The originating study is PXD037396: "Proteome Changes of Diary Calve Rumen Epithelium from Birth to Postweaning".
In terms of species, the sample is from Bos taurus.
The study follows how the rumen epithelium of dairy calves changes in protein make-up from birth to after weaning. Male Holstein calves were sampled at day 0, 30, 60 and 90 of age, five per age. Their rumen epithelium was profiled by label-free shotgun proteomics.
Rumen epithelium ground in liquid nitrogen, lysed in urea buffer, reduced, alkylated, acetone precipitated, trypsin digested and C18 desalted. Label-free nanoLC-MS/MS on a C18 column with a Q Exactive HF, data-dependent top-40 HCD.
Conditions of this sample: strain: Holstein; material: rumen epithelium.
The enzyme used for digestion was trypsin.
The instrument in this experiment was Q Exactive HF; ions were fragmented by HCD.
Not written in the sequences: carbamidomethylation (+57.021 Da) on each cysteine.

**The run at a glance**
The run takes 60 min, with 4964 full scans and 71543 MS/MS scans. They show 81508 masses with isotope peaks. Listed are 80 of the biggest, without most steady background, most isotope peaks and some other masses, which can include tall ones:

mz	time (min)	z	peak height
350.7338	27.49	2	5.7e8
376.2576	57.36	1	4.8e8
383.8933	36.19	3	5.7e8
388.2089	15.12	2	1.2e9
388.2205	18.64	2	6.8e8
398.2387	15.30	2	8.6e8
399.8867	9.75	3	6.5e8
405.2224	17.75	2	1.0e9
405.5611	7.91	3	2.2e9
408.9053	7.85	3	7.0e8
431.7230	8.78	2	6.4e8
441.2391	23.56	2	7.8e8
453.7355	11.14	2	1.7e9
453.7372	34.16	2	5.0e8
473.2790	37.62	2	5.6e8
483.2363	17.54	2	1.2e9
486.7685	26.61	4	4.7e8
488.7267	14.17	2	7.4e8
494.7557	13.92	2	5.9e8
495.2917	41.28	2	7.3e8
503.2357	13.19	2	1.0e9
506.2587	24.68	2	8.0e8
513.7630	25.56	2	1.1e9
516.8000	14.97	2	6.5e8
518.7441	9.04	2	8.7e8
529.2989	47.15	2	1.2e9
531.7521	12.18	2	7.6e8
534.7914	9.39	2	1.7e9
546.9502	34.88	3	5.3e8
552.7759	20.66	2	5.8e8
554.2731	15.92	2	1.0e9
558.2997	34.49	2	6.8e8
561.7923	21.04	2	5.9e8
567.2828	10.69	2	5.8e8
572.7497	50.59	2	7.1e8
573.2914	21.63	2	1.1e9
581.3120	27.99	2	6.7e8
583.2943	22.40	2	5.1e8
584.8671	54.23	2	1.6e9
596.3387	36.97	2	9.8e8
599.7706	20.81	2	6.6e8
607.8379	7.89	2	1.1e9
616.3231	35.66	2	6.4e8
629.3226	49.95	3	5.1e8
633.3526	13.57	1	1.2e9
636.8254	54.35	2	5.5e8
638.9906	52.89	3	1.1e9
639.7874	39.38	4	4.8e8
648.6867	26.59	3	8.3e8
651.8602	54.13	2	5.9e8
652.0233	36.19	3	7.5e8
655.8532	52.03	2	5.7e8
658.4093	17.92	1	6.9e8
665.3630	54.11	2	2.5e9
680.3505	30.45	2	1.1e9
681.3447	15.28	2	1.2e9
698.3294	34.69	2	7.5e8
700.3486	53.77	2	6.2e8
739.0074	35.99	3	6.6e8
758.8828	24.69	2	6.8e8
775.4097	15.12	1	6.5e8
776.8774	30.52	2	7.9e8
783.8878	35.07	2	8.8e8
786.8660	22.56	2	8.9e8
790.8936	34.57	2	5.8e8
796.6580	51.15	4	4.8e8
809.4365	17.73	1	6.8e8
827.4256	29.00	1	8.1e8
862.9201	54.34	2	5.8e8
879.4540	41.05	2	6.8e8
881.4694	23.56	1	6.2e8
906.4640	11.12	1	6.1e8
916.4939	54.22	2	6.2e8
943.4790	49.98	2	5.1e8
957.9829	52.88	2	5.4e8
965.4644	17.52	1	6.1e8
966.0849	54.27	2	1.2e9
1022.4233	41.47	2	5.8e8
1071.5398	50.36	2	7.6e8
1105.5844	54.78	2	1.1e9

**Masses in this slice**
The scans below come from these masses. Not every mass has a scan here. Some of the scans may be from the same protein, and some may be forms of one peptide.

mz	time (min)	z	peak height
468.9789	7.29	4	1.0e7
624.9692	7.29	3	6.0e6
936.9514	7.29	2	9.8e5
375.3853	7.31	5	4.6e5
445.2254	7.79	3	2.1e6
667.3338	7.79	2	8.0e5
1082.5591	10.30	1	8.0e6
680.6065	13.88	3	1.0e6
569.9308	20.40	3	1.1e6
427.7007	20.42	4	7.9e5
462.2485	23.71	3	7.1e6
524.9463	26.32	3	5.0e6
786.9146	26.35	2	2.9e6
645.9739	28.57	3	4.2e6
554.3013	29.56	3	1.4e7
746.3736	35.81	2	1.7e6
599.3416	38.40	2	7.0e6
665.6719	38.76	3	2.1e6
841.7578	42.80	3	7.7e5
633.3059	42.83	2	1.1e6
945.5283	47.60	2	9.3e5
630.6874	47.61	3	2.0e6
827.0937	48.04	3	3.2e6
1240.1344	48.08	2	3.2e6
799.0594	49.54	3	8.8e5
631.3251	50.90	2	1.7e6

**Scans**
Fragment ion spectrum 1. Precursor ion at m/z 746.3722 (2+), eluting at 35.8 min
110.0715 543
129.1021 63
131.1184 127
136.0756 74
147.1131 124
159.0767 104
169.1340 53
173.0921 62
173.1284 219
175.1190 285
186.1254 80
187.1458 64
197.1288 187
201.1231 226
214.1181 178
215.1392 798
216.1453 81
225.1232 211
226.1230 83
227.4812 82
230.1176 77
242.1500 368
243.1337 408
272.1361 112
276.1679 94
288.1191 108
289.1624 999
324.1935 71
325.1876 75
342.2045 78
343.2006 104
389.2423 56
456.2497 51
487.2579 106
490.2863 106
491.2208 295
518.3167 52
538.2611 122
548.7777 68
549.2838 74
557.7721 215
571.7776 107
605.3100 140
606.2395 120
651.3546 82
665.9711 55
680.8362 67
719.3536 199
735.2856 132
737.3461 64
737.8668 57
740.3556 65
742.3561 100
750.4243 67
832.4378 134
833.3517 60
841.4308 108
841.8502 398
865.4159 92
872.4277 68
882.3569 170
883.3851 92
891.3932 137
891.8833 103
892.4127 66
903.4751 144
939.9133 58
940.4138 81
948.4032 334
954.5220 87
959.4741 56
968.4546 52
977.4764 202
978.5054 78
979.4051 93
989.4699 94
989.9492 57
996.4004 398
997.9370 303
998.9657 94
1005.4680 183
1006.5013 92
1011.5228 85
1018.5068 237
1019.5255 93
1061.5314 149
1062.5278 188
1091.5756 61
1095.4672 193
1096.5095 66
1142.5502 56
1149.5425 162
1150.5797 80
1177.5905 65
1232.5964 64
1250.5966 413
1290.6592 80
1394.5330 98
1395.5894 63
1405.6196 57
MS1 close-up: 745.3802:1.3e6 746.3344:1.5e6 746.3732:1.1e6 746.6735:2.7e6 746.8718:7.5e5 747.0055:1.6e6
Fragment ions:
| m/z | ion |
|---|---|
| 147.1131 | y1 |
| 389.2423 | y3 |
| 490.2863 | y4 |
| 605.3100 | y5 |
| 719.3536 | y6 |
| 832.4378 | y7 |
| 903.4751 | y8 |
| 1018.5068 | y9 |
| 1149.5425 | y10 |
| 1250.5966 | y11 |
| 242.1500 | b2 |
| 343.2006 | b3 |
| 129.1021 | y1-H2O |
| 1232.5964 | y11-H2O |
| 680.8362 | y12-H2O^2+ |
| 225.1232 | b2-NH3 |
| 325.1876 | b3-H2O |
| 737.8668 | parent-NH3^2+ |
Candidate: IQTMDALNDTLEK
ID confidence: 0.99

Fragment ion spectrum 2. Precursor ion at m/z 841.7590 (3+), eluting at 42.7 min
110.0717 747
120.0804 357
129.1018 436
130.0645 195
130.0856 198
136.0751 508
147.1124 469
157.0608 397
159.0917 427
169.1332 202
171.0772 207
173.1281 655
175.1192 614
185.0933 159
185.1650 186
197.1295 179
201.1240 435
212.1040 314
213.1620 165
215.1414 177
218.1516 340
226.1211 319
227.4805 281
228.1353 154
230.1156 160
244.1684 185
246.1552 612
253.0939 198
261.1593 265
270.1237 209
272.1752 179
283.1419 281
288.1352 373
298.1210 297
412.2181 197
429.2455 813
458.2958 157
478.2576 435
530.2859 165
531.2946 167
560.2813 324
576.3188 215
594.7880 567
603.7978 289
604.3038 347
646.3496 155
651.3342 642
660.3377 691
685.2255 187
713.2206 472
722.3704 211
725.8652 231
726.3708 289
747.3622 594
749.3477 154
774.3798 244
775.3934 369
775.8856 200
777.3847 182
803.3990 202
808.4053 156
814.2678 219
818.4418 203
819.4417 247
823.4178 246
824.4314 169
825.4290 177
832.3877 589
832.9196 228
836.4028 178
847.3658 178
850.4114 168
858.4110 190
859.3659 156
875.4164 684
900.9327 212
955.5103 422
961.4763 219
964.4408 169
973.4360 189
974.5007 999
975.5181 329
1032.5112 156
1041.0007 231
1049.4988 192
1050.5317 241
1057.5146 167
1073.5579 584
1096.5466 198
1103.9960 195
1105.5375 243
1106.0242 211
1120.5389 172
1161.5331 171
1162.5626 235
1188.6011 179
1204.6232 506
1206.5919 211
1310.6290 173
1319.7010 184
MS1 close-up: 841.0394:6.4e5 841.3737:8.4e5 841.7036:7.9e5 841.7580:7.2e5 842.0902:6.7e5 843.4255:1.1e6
Fragment ions:
| m/z | ion |
|---|---|
| 175.1192 | y1 |
| 246.1552 | y2 |
| 531.2946 | y5 |
| 660.3377 | y6 |
| 747.3622 | y7 |
| 875.4164 | y8 |
| 974.5007 | y9 |
| 1073.5579 | y10 |
| 722.3704 | b7 |
| 836.4028 | b8 |
| 560.2813 | b11^2+ |
| 1206.5919 | b12 |
| 603.7978 | b12^2+ |
| 725.8652 | b14^2+ |
| 775.3934 | b15^2+ |
| 858.4110 | y8-NH3 |
| 226.1211 | b2-H2O |
| 283.1419 | b3-H2O |
| 594.7880 | b12-H2O^2+ |
| 651.3342 | b13-H2O^2+ |
| 808.4053 | a8 |
| 110.0717 | imm. H |
| 604.3038 | b12^2+ isotope |
| 726.3708 | b14^2+ isotope |
Candidate: KN[+0.9840]GNHVANSPVSIMVVQSEIGDAR
ID confidence: 0.55
Alternatives: KNGN[+0.9840]HVANSPVSIMVVQSEIGDAR 0.35; KNGNHVAN[+0.9840]SPVSIMVVQSEIGDAR 0.05

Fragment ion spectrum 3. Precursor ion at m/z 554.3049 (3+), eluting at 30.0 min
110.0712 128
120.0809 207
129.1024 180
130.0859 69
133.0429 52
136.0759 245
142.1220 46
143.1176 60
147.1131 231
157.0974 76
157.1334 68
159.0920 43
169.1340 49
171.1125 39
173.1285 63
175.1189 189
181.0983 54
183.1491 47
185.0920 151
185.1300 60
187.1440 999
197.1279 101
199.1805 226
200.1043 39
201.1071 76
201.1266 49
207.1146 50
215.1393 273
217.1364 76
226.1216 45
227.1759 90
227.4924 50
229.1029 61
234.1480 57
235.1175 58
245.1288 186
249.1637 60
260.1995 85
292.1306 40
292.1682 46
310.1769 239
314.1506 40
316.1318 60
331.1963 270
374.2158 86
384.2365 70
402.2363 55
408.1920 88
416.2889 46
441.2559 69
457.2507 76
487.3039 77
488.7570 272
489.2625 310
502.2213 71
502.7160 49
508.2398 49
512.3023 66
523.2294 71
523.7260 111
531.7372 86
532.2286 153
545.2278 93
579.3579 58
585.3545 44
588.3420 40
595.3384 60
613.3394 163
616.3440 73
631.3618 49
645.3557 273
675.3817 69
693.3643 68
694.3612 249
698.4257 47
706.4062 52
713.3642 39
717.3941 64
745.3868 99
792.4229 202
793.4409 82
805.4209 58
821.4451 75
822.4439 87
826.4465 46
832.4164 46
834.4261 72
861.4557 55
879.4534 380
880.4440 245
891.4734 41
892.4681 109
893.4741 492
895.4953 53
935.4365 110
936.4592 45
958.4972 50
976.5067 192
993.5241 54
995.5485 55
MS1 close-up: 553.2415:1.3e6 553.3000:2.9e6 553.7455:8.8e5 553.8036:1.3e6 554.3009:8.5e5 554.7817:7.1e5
Fragment ions:
| m/z | ion |
|---|---|
| 147.1131 | y1 |
| 331.1963 | y3 |
| 402.2363 | y4 |
| 489.2625 | y5 |
| 645.3557 | y7 |
| 792.4229 | y8 |
| 879.4534 | y9 |
| 976.5067 | y10 |
| 488.7570 | y10^2+ |
| 129.1024 | y1-H2O |
| 130.0859 | y1-NH3 |
| 157.0974 | y3-H2O^2+ |
| 958.4972 | y10-H2O |
| 292.1306 | int(SFG) |
| 316.1318 | int(MPS) |
| 120.0809 | imm. F |
Candidate: FKFKMPSFGVSAPSK via the M+3 peak
ID confidence: 0.99

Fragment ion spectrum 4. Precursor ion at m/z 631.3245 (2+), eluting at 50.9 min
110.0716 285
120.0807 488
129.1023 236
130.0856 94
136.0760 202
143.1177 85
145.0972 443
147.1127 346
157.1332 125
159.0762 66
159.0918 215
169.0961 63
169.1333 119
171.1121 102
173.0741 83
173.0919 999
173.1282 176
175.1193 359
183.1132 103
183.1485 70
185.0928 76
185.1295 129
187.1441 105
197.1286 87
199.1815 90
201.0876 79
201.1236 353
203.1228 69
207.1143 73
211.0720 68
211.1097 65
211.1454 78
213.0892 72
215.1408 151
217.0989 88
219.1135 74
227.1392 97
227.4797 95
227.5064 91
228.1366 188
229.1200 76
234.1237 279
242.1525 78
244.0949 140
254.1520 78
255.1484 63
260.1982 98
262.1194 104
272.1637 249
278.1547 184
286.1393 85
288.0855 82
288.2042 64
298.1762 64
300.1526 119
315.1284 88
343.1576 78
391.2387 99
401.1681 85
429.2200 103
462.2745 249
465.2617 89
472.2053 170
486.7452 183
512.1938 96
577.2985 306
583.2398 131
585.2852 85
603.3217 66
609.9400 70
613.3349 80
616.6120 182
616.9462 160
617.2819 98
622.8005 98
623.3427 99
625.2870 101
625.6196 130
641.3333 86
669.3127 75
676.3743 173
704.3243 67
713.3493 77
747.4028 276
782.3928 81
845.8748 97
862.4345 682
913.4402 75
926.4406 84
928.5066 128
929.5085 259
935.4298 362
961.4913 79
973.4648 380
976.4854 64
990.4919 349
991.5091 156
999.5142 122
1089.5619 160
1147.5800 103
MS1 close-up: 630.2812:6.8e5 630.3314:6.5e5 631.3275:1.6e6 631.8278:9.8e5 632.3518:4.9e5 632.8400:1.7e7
Fragment ions:
| m/z | ion |
|---|---|
| 147.1127 | y1 |
| 278.1547 | y2 |
| 391.2387 | y3 |
| 462.2745 | y4 |
| 577.2985 | y5 |
| 676.3743 | y6 |
| 747.4028 | y7 |
| 862.4345 | y8 |
| 990.4919 | y9 |
| 1089.5619 | y10 |
| 173.0919 | b2 |
| 272.1637 | b3 |
| 129.1023 | y1-H2O |
| 130.0856 | y1-NH3 |
| 973.4648 | y9-NH3 |
| 486.7452 | y9-H2O^2+ |
| 254.1520 | b3-H2O |
| 145.0972 | a2 |
| 286.1393 | int(DAV) |
| 315.1284 | int(QDA) |
| 401.1681 | int(DAVD) |
Candidate: TAVQDAVDALMK
ID confidence: 0.99

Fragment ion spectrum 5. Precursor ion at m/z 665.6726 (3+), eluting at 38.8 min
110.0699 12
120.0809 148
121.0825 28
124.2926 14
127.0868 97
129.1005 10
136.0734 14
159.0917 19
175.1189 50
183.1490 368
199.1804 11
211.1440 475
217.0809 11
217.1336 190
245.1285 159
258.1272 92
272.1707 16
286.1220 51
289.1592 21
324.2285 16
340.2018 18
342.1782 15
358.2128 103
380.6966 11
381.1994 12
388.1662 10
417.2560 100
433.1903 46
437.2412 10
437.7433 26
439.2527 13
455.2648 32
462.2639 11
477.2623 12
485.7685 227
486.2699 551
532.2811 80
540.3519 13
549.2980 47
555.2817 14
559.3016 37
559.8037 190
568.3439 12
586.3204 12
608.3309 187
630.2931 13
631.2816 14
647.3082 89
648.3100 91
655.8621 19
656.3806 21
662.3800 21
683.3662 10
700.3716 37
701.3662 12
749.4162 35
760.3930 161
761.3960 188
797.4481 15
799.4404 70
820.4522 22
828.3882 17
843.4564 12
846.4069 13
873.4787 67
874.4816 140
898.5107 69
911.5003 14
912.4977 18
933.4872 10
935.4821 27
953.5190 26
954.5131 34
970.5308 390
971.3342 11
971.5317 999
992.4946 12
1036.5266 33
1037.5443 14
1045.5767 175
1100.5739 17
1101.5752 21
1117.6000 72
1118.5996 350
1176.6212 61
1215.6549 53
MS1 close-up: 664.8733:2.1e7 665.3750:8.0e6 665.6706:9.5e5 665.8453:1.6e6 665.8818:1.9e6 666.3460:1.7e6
Fragment ions:
| m/z | ion |
|---|---|
| 175.1189 | y1 |
| 462.2639 | y4 |
| 549.2980 | y5 |
| 662.3800 | y6 |
| 749.4162 | y7 |
| 820.4522 | y8 |
| 935.4821 | y9 |
| 1036.5266 | y10 |
| 846.4069 | b7 |
| 245.1285 | y2-NH3 |
| 532.2811 | y5-NH3 |
| 120.0809 | b2-H2O^2+ |
| 630.2931 | b5-H2O |
| 631.2816 | b5-NH3 |
| 828.3882 | b7-H2O |
| 358.2128 | a3 |
Candidate: QKEFDPTITDASLSLSSR
ID confidence: 0.90

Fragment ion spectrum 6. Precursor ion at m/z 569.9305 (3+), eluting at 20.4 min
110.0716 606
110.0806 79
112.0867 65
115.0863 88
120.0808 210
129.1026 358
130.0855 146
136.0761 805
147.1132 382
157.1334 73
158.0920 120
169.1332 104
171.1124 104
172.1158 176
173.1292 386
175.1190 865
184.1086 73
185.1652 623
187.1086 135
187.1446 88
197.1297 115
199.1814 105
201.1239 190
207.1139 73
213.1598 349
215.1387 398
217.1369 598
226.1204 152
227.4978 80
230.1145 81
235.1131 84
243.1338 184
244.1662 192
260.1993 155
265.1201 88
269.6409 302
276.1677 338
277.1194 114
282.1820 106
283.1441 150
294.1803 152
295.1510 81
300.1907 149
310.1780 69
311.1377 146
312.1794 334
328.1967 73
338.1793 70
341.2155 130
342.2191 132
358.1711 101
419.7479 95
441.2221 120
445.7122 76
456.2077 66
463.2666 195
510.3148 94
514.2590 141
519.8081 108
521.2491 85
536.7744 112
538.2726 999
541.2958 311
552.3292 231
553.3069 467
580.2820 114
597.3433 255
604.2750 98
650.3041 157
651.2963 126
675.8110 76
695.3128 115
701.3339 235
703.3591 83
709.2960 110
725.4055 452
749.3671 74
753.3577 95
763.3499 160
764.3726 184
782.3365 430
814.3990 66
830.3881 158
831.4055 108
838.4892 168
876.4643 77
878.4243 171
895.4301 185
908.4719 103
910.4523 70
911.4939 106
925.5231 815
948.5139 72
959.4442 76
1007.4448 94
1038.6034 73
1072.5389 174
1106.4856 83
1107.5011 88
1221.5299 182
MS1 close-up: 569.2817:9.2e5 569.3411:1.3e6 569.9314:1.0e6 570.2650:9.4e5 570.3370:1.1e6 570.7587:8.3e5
Fragment ions:
| m/z | ion |
|---|---|
| 175.1190 | y1 |
| 312.1794 | y2 |
| 441.2221 | y3 |
| 538.2726 | y4 |
| 269.6409 | y4^2+ |
| 701.3339 | y5 |
| 830.3881 | y6 |
| 1106.4856 | y8 |
| 1221.5299 | y9 |
| 749.3671 | b6 |
| 878.4243 | b7 |
| 1007.4448 | b8 |
| 158.0920 | y1-NH3 |
| 295.1510 | y2-NH3 |
| 521.2491 | y4-NH3 |
| 217.1369 | a2 |
| 358.1711 | int(NKD) |
| 110.0716 | imm. H |
| 112.0867 | imm. R-NH3 |
| 120.0808 | imm. F |
| 136.0761 | imm. Y |
Candidate: MINKDFEEYPEHR
ID confidence: 0.99

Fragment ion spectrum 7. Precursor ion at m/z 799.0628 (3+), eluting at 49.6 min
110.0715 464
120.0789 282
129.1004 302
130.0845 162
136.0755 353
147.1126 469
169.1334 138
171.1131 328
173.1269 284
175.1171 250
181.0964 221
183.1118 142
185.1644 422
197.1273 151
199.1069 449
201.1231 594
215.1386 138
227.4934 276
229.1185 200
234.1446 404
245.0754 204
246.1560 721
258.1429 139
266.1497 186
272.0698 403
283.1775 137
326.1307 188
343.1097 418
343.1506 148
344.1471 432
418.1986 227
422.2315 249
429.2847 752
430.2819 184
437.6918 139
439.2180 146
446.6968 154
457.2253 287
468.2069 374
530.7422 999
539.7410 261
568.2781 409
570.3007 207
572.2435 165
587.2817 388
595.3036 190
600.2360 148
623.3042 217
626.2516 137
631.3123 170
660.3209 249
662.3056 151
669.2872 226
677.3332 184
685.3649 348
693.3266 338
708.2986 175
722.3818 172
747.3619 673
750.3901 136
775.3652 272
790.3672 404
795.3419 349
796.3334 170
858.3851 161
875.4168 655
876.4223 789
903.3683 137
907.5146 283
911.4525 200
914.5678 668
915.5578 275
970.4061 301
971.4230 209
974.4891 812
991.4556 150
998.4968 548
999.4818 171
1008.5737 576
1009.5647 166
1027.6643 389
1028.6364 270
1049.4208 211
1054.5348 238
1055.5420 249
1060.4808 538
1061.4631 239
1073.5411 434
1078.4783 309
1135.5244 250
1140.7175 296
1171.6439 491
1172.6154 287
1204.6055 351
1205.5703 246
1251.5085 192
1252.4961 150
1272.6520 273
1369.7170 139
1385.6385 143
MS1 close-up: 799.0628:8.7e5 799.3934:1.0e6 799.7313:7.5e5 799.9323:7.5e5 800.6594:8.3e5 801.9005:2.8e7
Fragment ions:
| m/z | ion |
|---|---|
| 175.1171 | y1 |
| 246.1560 | y2 |
| 181.0964 | y3^2+ |
| 418.1986 | y4 |
| 266.1497 | y5^2+ |
| 660.3209 | y6 |
| 747.3619 | y7 |
| 875.4168 | y8 |
| 974.4891 | y9 |
| 1073.5411 | y10 |
| 1204.6055 | y11 |
| 708.2986 | b7 |
| 795.3419 | b8 |
| 446.6968 | b9^2+ |
| 991.4556 | b10 |
| 1078.4783 | b11 |
| 539.7410 | b11^2+ |
| 858.3851 | y8-NH3 |
| 1055.5420 | y10-H2O |
| 437.6918 | b9-H2O^2+ |
| 1060.4808 | b11-H2O |
| 1061.4631 | b11-NH3 |
| 530.7422 | b11-H2O^2+ |
| 587.2817 | b12-H2O^2+ |
| 110.0715 | imm. H |
Candidate: N[+0.9840]GNHVANSPVSIMVVQSEIGDAR
ID confidence: 0.50
Alternatives: NGNHVAN[+0.9840]SPVSIMVVQSEIGDAR 0.30; NGN[+0.9840]HVANSPVSIMVVQSEIGDAR 0.15

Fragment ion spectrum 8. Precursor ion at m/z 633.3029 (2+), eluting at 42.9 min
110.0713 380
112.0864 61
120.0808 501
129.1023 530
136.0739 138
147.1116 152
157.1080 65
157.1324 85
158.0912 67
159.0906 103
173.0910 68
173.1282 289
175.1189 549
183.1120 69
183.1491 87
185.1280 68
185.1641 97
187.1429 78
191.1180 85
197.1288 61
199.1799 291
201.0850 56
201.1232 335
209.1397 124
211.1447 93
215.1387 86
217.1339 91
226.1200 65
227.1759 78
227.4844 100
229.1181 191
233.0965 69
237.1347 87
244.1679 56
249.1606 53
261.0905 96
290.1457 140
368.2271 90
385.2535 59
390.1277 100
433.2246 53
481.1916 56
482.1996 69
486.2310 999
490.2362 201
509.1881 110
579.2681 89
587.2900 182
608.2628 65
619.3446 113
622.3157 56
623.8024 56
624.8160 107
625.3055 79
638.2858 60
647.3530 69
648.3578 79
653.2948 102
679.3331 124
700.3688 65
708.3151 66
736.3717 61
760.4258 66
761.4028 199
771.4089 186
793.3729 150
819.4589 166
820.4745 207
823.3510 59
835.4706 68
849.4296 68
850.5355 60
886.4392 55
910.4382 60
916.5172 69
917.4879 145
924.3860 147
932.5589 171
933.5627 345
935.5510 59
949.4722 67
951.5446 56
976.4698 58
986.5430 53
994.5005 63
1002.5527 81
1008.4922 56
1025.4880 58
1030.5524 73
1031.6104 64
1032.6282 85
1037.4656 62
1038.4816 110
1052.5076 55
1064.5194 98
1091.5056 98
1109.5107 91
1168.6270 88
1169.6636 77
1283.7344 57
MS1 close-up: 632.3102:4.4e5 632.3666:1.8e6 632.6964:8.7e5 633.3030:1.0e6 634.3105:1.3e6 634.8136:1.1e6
Fragment ions:
| m/z | ion |
|---|---|
| 175.1189 | y1 |
| 579.2681 | y4 |
| 708.3151 | y5 |
| 823.3510 | y6 |
| 924.3860 | y7 |
| 1037.4656 | y8 |
| 229.1181 | b2 |
| 157.1080 | y1-H2O |
| 158.0912 | y1-NH3 |
| 201.1232 | a2 |
| 112.0864 | imm. R-NH3 |
| 120.0808 | imm. F |
Candidate: DLLTDEPFCR
ID confidence: 0.75

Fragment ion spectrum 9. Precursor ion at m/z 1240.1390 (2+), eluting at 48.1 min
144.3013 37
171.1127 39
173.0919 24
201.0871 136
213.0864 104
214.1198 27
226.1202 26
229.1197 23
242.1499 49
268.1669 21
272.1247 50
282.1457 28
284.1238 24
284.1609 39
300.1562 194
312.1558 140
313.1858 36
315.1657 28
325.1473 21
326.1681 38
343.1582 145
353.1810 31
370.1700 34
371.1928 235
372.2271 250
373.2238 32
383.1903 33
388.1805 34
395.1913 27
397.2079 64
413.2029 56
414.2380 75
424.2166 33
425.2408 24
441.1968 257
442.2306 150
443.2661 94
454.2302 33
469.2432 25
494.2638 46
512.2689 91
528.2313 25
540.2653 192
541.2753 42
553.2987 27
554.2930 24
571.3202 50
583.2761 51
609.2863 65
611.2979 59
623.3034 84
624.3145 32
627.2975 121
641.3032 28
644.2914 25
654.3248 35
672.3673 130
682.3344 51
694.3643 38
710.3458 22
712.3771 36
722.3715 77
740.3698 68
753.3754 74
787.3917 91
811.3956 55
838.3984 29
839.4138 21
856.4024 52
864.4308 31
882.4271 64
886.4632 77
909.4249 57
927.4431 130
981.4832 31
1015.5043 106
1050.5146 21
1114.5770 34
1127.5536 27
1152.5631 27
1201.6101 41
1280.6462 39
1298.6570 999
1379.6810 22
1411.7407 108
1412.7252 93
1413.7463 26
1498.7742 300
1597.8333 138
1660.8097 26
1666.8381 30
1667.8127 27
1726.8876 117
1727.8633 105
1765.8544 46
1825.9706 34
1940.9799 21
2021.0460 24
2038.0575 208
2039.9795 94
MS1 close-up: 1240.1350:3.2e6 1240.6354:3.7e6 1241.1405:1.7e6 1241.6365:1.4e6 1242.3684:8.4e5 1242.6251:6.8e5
Fragment ions:
| m/z | ion |
|---|---|
| 372.2271 | y4 |
| 443.2661 | y5 |
| 571.3202 | y6 |
| 672.3673 | y7 |
| 787.3917 | y8 |
| 886.4632 | y9 |
| 1015.5043 | y10 |
| 1114.5770 | y11 |
| 1201.6101 | y12 |
| 1298.6570 | y13 |
| 1411.7407 | y14 |
| 1498.7742 | y15 |
| 1597.8333 | y16 |
| 1726.8876 | y17 |
| 1825.9706 | y18 |
| 1940.9799 | y19 |
| 2038.0575 | y20 |
| 201.0871 | b2 |
| 300.1562 | b3 |
| 371.1928 | b4 |
| 442.2306 | b5 |
| 753.3754 | b8 |
| 882.4271 | b9 |
| 981.4832 | b10 |
| 554.2930 | y6-NH3 |
| 1280.6462 | y13-H2O |
| 282.1457 | b3-H2O |
| 353.1810 | b4-H2O |
| 424.2166 | b5-H2O |
| 1050.5146 | b11-H2O |
| 173.0919 | a2 |
| 414.2380 | a5 |
| 171.1127 | int(VA) |
| 213.0864 | int(PD) |
| 226.1202 | int(APG) |
| 229.1197 | int(EV) |
| 242.1499 | int(VAA) |
| 284.1238 | int(APD) |
| 284.1609 | int(PSV) |
| 312.1558 | int(PDV) |
| 383.1903 | int(APDV) |
| 413.2029 | int(PSVE) |
| 441.1968 | int(PDVE) |
| 512.2689 | int(PSVEV) |
| 540.2653 | int(PDVEV) |
| 627.2975 | int(PDVEVS) |
Candidate: AEVAAPDVEVSLPSVEVDTQAPGAK
ID confidence: 0.99

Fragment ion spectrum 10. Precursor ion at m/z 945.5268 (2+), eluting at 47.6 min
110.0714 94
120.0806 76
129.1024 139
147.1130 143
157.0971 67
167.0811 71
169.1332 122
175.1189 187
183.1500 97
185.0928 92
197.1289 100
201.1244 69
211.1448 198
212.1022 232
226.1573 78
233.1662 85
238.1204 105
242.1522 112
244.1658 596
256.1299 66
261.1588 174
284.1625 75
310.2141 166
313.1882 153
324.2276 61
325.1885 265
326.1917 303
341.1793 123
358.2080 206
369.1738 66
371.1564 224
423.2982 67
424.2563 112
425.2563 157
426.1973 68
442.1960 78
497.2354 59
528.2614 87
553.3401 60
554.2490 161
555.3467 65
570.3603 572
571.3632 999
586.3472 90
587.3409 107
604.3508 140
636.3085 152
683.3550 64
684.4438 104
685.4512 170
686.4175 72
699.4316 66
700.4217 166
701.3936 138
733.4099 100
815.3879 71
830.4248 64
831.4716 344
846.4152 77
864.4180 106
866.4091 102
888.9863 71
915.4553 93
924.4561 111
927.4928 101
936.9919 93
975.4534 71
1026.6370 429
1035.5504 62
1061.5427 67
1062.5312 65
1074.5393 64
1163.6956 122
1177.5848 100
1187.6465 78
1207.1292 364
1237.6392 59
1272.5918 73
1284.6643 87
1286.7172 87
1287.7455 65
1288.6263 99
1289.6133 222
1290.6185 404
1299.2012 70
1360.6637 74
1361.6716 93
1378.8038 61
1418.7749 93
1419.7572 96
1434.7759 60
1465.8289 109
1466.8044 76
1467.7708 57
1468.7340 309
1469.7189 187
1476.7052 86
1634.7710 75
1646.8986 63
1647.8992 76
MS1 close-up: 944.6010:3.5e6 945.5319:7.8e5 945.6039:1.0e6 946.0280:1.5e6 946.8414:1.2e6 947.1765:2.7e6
Fragment ions:
| m/z | ion |
|---|---|
| 147.1130 | y1 |
| 244.1658 | y2 |
| 358.2080 | y3 |
| 604.3508 | y5 |
| 1026.6370 | y9 |
| 1163.6956 | y10 |
| 1378.8038 | y12 |
| 1465.8289 | y13 |
| 733.4099 | y13^2+ |
| 831.4716 | y15^2+ |
| 888.9863 | y16^2+ |
| 864.4180 | b8 |
| 1074.5393 | b10 |
| 1187.6465 | b11 |
| 1286.7172 | b12 |
| 1646.8986 | b15 |
| 129.1024 | y1-H2O |
| 226.1573 | y2-H2O |
| 341.1793 | y3-NH3 |
| 846.4152 | b8-H2O |
| 201.1244 | a2 |
| 284.1625 | int(PVS) |
| 324.2276 | int(PLL) |
| 423.2982 | int(PLLV) |
| 636.3085 | int(PVSNTH) |
| 110.0714 | imm. H |
| 120.0806 | imm. F |
| 1647.8992 | b15 isotope |
Candidate: IDPVSNTHPLLVFVNPK
ID confidence: 0.99

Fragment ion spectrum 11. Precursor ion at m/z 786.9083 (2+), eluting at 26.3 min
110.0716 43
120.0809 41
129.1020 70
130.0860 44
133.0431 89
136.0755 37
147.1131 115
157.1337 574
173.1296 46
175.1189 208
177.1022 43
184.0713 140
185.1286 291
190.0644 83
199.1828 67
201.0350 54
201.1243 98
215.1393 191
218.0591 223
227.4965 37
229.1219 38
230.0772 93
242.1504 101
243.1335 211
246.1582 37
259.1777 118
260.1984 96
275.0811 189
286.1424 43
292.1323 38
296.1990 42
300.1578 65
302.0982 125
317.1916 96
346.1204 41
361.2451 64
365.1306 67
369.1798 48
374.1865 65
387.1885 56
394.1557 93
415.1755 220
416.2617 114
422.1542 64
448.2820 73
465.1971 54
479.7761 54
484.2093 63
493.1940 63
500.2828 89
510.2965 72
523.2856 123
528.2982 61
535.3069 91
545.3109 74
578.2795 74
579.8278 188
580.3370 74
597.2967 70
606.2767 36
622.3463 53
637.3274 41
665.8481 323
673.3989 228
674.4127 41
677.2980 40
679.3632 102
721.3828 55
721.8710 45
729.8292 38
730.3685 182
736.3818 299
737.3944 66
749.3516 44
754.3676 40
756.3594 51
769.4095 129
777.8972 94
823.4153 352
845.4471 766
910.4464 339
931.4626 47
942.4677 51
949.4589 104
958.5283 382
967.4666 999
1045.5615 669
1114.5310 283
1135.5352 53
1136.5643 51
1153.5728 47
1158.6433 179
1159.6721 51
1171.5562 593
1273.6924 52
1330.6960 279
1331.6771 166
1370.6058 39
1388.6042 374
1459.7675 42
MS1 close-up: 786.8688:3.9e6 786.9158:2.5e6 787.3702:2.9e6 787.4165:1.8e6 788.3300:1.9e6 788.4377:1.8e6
Fragment ions:
| m/z | ion |
|---|---|
| 175.1189 | y1 |
| 246.1582 | y2 |
| 317.1916 | y3 |
| 416.2617 | y4 |
| 545.3109 | y5 |
| 673.3989 | y6 |
| 845.4471 | y8 |
| 958.5283 | y9 |
| 479.7761 | y9^2+ |
| 1045.5615 | y10 |
| 523.2856 | y10^2+ |
| 1158.6433 | y11 |
| 579.8278 | y11^2+ |
| 1273.6924 | y12 |
| 1330.6960 | y13 |
| 665.8481 | y13^2+ |
| 1459.7675 | y14 |
| 730.3685 | y14^2+ |
| 243.1335 | b2 |
| 300.1578 | b3 |
| 415.1755 | b4 |
| 721.8710 | y14-NH3^2+ |
| 597.2967 | b6-H2O |
| 215.1393 | a2 |
| 387.1885 | a4 |
| 777.8972 | parent-H2O^2+ |
| 286.1424 | int(GDL) |
| 302.0982 | int(EGD) |
Candidate: LEGDLSLGDKEVAAR
ID confidence: 0.90
Another precursor seems to contribute: AIGCGFGSSGGSSSTIK (2+), giving y1 147.1131, b2 185.1286, b3 242.1504, y2 260.1984, y3 361.2451, y5 535.3069, y7 679.3632, y8 736.3818, y9 823.4153, y10 910.4464, y11 967.4666, y12 1114.5310, y13 1171.5562, y15 1388.6042

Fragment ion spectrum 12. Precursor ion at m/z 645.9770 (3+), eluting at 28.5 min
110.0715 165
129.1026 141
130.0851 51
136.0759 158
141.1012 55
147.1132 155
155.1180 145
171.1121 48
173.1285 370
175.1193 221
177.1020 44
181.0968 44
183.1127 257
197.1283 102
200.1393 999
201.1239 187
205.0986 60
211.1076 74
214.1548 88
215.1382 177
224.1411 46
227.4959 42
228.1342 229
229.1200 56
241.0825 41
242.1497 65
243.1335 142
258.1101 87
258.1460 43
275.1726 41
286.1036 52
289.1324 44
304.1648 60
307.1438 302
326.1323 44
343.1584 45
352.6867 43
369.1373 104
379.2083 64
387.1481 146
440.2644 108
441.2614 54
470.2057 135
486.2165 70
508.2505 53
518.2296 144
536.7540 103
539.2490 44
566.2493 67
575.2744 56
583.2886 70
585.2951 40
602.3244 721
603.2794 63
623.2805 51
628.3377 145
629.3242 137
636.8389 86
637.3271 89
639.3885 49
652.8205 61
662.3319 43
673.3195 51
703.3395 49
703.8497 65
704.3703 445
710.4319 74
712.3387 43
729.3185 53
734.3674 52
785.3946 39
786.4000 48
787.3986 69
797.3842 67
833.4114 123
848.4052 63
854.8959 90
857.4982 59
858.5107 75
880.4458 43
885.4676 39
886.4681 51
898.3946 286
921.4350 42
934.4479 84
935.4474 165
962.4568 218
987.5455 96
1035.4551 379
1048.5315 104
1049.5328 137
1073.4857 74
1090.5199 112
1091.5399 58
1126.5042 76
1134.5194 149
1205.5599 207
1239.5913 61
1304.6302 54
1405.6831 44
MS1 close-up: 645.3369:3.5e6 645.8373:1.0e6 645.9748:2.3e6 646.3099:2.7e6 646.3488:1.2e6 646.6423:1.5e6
Fragment ions:
| m/z | ion |
|---|---|
| 147.1132 | y1 |
| 307.1438 | y2 |
| 470.2057 | y3 |
| 583.2886 | y4 |
| 712.3387 | y5 |
| 898.3946 | y7 |
| 1035.4551 | y8 |
| 518.2296 | y8^2+ |
| 1134.5194 | y9 |
| 1205.5599 | y10 |
| 603.2794 | y10^2+ |
| 1304.6302 | y11 |
| 652.8205 | y11^2+ |
| 1405.6831 | y12 |
| 703.3395 | y12^2+ |
| 797.3842 | y14^2+ |
| 854.8959 | y15^2+ |
| 228.1342 | b2 |
| 343.1584 | b3 |
| 129.1026 | y1-H2O |
| 130.0851 | y1-NH3 |
| 289.1324 | y2-H2O |
| 211.1076 | b2-NH3 |
| 326.1323 | b3-NH3 |
| 200.1393 | a2 |
| 110.0715 | imm. H |
| 136.0759 | imm. Y |
Candidate: NLDSTTVAVHGEEIYCK
ID confidence: 0.99

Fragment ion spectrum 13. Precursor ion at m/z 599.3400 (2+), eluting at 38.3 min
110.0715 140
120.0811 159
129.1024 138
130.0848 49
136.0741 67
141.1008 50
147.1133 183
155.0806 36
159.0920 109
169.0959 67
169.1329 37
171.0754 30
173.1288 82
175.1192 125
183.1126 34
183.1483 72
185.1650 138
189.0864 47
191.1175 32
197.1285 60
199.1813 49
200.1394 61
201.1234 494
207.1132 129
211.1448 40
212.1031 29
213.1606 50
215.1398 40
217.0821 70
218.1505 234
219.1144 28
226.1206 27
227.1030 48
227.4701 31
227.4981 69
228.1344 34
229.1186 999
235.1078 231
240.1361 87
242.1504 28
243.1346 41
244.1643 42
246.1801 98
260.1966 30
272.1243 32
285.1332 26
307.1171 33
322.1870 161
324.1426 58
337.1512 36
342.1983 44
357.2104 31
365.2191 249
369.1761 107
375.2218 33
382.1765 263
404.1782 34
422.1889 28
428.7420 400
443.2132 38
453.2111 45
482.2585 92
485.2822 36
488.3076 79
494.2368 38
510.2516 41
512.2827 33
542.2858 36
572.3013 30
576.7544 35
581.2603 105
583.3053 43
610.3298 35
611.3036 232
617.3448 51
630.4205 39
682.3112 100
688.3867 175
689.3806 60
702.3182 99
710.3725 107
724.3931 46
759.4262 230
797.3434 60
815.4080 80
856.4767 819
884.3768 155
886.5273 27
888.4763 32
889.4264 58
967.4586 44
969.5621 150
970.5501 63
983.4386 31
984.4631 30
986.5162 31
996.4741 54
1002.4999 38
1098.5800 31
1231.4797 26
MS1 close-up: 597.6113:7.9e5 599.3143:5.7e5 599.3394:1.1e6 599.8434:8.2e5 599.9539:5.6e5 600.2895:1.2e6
Fragment ions:
| m/z | ion |
|---|---|
| 147.1133 | y1 |
| 246.1801 | y2 |
| 375.2218 | y3 |
| 488.3076 | y4 |
| 617.3448 | y5 |
| 688.3867 | y6 |
| 759.4262 | y7 |
| 856.4767 | y8 |
| 428.7420 | y8^2+ |
| 969.5621 | y9 |
| 485.2822 | y9^2+ |
| 229.1186 | b2 |
| 342.1983 | b3 |
| 710.3725 | b7 |
| 129.1024 | y1-H2O |
| 130.0848 | y1-NH3 |
| 357.2104 | y3-H2O |
| 201.1234 | a2 |
| 141.1008 | int(PA-CO) |
| 169.0959 | int(PA) |
| 183.1483 | int(LP-CO) |
| 211.1448 | int(LP) |
| 215.1398 | int(EL-CO) |
| 240.1361 | int(PAA) |
| 243.1346 | int(EL) |
| 272.1243 | int(AAE) |
| 369.1761 | int(PAAE) |
| 443.2132 | int(AELE) |
| 482.2585 | int(PAAEL) |
| 611.3036 | int(PAAELE) |
Candidate: VELPAAELEVK
ID confidence: 0.99

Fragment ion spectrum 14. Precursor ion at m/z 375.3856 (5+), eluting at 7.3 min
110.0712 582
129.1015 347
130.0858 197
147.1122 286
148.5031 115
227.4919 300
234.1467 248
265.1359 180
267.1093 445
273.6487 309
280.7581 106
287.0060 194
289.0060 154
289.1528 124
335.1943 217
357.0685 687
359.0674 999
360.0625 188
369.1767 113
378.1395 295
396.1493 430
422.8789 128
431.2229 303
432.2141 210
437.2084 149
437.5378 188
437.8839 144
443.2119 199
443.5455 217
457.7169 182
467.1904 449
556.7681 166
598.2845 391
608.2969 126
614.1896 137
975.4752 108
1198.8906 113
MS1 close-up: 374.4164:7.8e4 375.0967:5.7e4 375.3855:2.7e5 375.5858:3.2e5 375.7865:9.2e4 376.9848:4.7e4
Fragment ions:
| m/z | ion |
|---|---|
| 147.1122 | y1 |
| 234.1467 | y2 |
| 335.1943 | y3 |
| 273.6487 | y5^2+ |
| 267.1093 | b2 |
| 396.1493 | b3 |
| 467.1904 | b4 |
| 457.7169 | b8^2+ |
| 556.7681 | b10^2+ |
| 443.2119 | b12^3+ |
| 129.1015 | y1-H2O |
| 130.0858 | y1-NH3 |
| 431.2229 | y4-H2O |
| 432.2141 | y4-NH3 |
| 265.1359 | y5-NH3^2+ |
| 378.1395 | b3-H2O |
| 598.2845 | b11-H2O^2+ |
| 110.0712 | imm. H |
| 443.5455 | b12^3+ isotope |
Candidate: HEEAPGHRPTTNPNTSK
ID confidence: 0.99

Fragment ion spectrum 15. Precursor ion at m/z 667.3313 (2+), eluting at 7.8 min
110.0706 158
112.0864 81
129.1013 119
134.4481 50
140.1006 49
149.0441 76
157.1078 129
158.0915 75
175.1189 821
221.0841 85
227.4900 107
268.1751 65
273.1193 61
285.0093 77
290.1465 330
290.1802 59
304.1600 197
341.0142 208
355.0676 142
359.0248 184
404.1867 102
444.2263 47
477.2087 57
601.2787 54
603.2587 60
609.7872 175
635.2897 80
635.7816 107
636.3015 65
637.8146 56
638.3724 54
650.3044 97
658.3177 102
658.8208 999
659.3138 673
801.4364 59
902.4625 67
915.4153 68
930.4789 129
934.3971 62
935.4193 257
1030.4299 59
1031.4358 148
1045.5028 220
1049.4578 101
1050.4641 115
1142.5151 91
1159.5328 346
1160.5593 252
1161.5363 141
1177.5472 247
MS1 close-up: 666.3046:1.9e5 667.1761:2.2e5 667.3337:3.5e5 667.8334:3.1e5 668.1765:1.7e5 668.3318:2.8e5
Fragment ions:
| m/z | ion |
|---|---|
| 175.1189 | y1 |
| 290.1465 | y2 |
| 404.1867 | y3 |
| 935.4193 | y8 |
| 1049.4578 | y9 |
| 1177.5472 | y10 |
| 638.3724 | b6 |
| 801.4364 | b7 |
| 930.4789 | b8 |
| 1159.5328 | b10 |
| 157.1078 | y1-H2O |
| 158.0915 | y1-NH3 |
| 273.1193 | y2-NH3 |
| 1031.4358 | y9-H2O |
| 268.1751 | b2-NH3 |
| 1142.5151 | b10-NH3 |
| 658.3177 | parent-H2O^2+ |
| 658.8208 | parent-NH3^2+ |
| 112.0864 | imm. R-NH3 |
| 1050.4641 | y9 isotope |
Candidate: RKNPAAYENDR
ID confidence: 0.99

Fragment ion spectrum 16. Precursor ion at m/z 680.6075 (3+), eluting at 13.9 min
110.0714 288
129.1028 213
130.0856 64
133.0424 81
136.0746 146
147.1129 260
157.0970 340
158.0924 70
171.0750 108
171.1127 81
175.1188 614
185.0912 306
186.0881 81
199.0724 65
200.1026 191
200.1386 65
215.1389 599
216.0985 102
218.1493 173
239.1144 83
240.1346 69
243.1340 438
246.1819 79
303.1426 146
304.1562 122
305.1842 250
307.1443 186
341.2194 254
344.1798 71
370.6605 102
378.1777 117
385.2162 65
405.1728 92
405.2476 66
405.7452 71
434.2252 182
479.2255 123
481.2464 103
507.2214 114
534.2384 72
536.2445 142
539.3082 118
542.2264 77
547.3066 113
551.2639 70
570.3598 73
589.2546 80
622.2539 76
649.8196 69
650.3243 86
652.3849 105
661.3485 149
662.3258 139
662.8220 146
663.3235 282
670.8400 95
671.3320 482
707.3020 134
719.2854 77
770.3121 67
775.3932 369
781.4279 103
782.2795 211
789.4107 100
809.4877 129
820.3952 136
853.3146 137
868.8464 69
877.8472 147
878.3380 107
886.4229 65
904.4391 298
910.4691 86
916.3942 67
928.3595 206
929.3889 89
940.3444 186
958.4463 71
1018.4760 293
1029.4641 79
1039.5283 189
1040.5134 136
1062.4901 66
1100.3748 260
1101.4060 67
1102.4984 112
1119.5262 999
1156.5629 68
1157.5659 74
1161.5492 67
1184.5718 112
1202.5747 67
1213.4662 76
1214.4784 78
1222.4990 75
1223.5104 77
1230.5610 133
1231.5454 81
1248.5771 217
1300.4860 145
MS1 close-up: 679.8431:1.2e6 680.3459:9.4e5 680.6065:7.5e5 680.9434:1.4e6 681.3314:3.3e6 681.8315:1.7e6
Fragment ions:
| m/z | ion |
|---|---|
| 147.1129 | y1 |
| 307.1443 | y2 |
| 378.1777 | y3 |
| 507.2214 | y4 |
| 622.2539 | y5 |
| 782.2795 | y6 |
| 853.3146 | y7 |
| 940.3444 | y8 |
| 1100.3748 | y9 |
| 1213.4662 | y10 |
| 1300.4860 | y11 |
| 719.2854 | y12^2+ |
| 877.8472 | y15^2+ |
| 928.3595 | y16^2+ |
| 185.0912 | b2 |
| 370.6605 | b7^2+ |
| 129.1028 | y1-H2O |
| 130.0856 | y1-NH3 |
| 868.8464 | y15-H2O^2+ |
| 405.1728 | b8-H2O^2+ |
| 157.0970 | a2 |
| 110.0714 | imm. H |
| 133.0424 | imm. C(cam) |
| 1214.4784 | y10 isotope |
Candidate: SPTSETHSICSACDEACK
ID confidence: 0.99
Another precursor seems to contribute: IETNENNLESAK (2+), giving y2 218.1493, b2 243.1340, b3 344.1798, y4 434.2252, y5 547.3066, y6 661.3485, y7 775.3932, y8 904.4391, y9 1018.4760, y10 1119.5262

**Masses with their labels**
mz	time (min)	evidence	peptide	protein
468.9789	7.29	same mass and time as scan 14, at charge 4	HEEAPGHRPTTNPNTSK	CSRP1
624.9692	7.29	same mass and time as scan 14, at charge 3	HEEAPGHRPTTNPNTSK	CSRP1
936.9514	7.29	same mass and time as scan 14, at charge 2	HEEAPGHRPTTNPNTSK	CSRP1
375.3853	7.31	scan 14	HEEAPGHRPTTNPNTSK	CSRP1
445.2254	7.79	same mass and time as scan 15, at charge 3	RKNPAAYENDR	UQCRQ
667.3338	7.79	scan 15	RKNPAAYENDR	UQCRQ
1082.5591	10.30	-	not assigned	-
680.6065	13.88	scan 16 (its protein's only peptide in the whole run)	SPTSETHSICSACDEACK	CRELD2 (rests on one peptide)
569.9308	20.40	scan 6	MINKDFEEYPEHR	XPO1
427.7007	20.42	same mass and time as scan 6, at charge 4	MINKDFEEYPEHR	XPO1
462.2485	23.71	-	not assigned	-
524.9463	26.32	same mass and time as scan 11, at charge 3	LEGDLSLGDKEVAAR	AHNAK2
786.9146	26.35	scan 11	LEGDLSLGDKEVAAR	AHNAK2
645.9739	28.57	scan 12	NLDSTTVAVHGEEIYCK	CSRP1
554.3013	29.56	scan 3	FKFKMPSFGVSAPSK via the M+3 peak	AHNAK2
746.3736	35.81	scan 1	IQTMDALNDTLEK	DAPL1
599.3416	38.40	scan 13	VELPAAELEVK	AHNAK2
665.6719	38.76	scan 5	QKEFDPTITDASLSLSSR	L-caldesmon (Q8HYY3)
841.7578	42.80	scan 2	KN[+0.9840]GNHVANSPVSIMVVQSEIGDAR (site uncertain)	FLNB
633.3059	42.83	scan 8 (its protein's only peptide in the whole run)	DLLTDEPFCR (uncertain)	PPIL2, if the peptide is right (rests on one peptide)
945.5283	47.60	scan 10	IDPVSNTHPLLVFVNPK	DGKA
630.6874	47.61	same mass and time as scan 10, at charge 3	IDPVSNTHPLLVFVNPK	DGKA
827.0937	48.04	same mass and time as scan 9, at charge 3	AEVAAPDVEVSLPSVEVDTQAPGAK	AHNAK2
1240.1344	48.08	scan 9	AEVAAPDVEVSLPSVEVDTQAPGAK	AHNAK2
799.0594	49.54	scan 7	N[+0.9840]GNHVANSPVSIMVVQSEIGDAR (site uncertain)	FLNB
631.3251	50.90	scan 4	TAVQDAVDALMK	RANGAP1

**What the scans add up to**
- Scans 2 and 7: 2 peptides of Filamin B (FLNB, E1BKX7). These scans cover residues 2011-2034 of its 2633 residues.
- Scans 3, 9, 11 and 13: 4 peptides of AHNAK nucleoprotein 2 (AHNAK2, A0A3Q1MK97). These scans cover residues 505-519, 552-562, 652-666 and 963-987 of its 5697 residues.
- Scans 12 and 14: 2 peptides of Cysteine and glycine-rich protein 1 (CSRP1, Q3MHY1). These scans cover residues 43-59 and 92-108 of its 193 residues.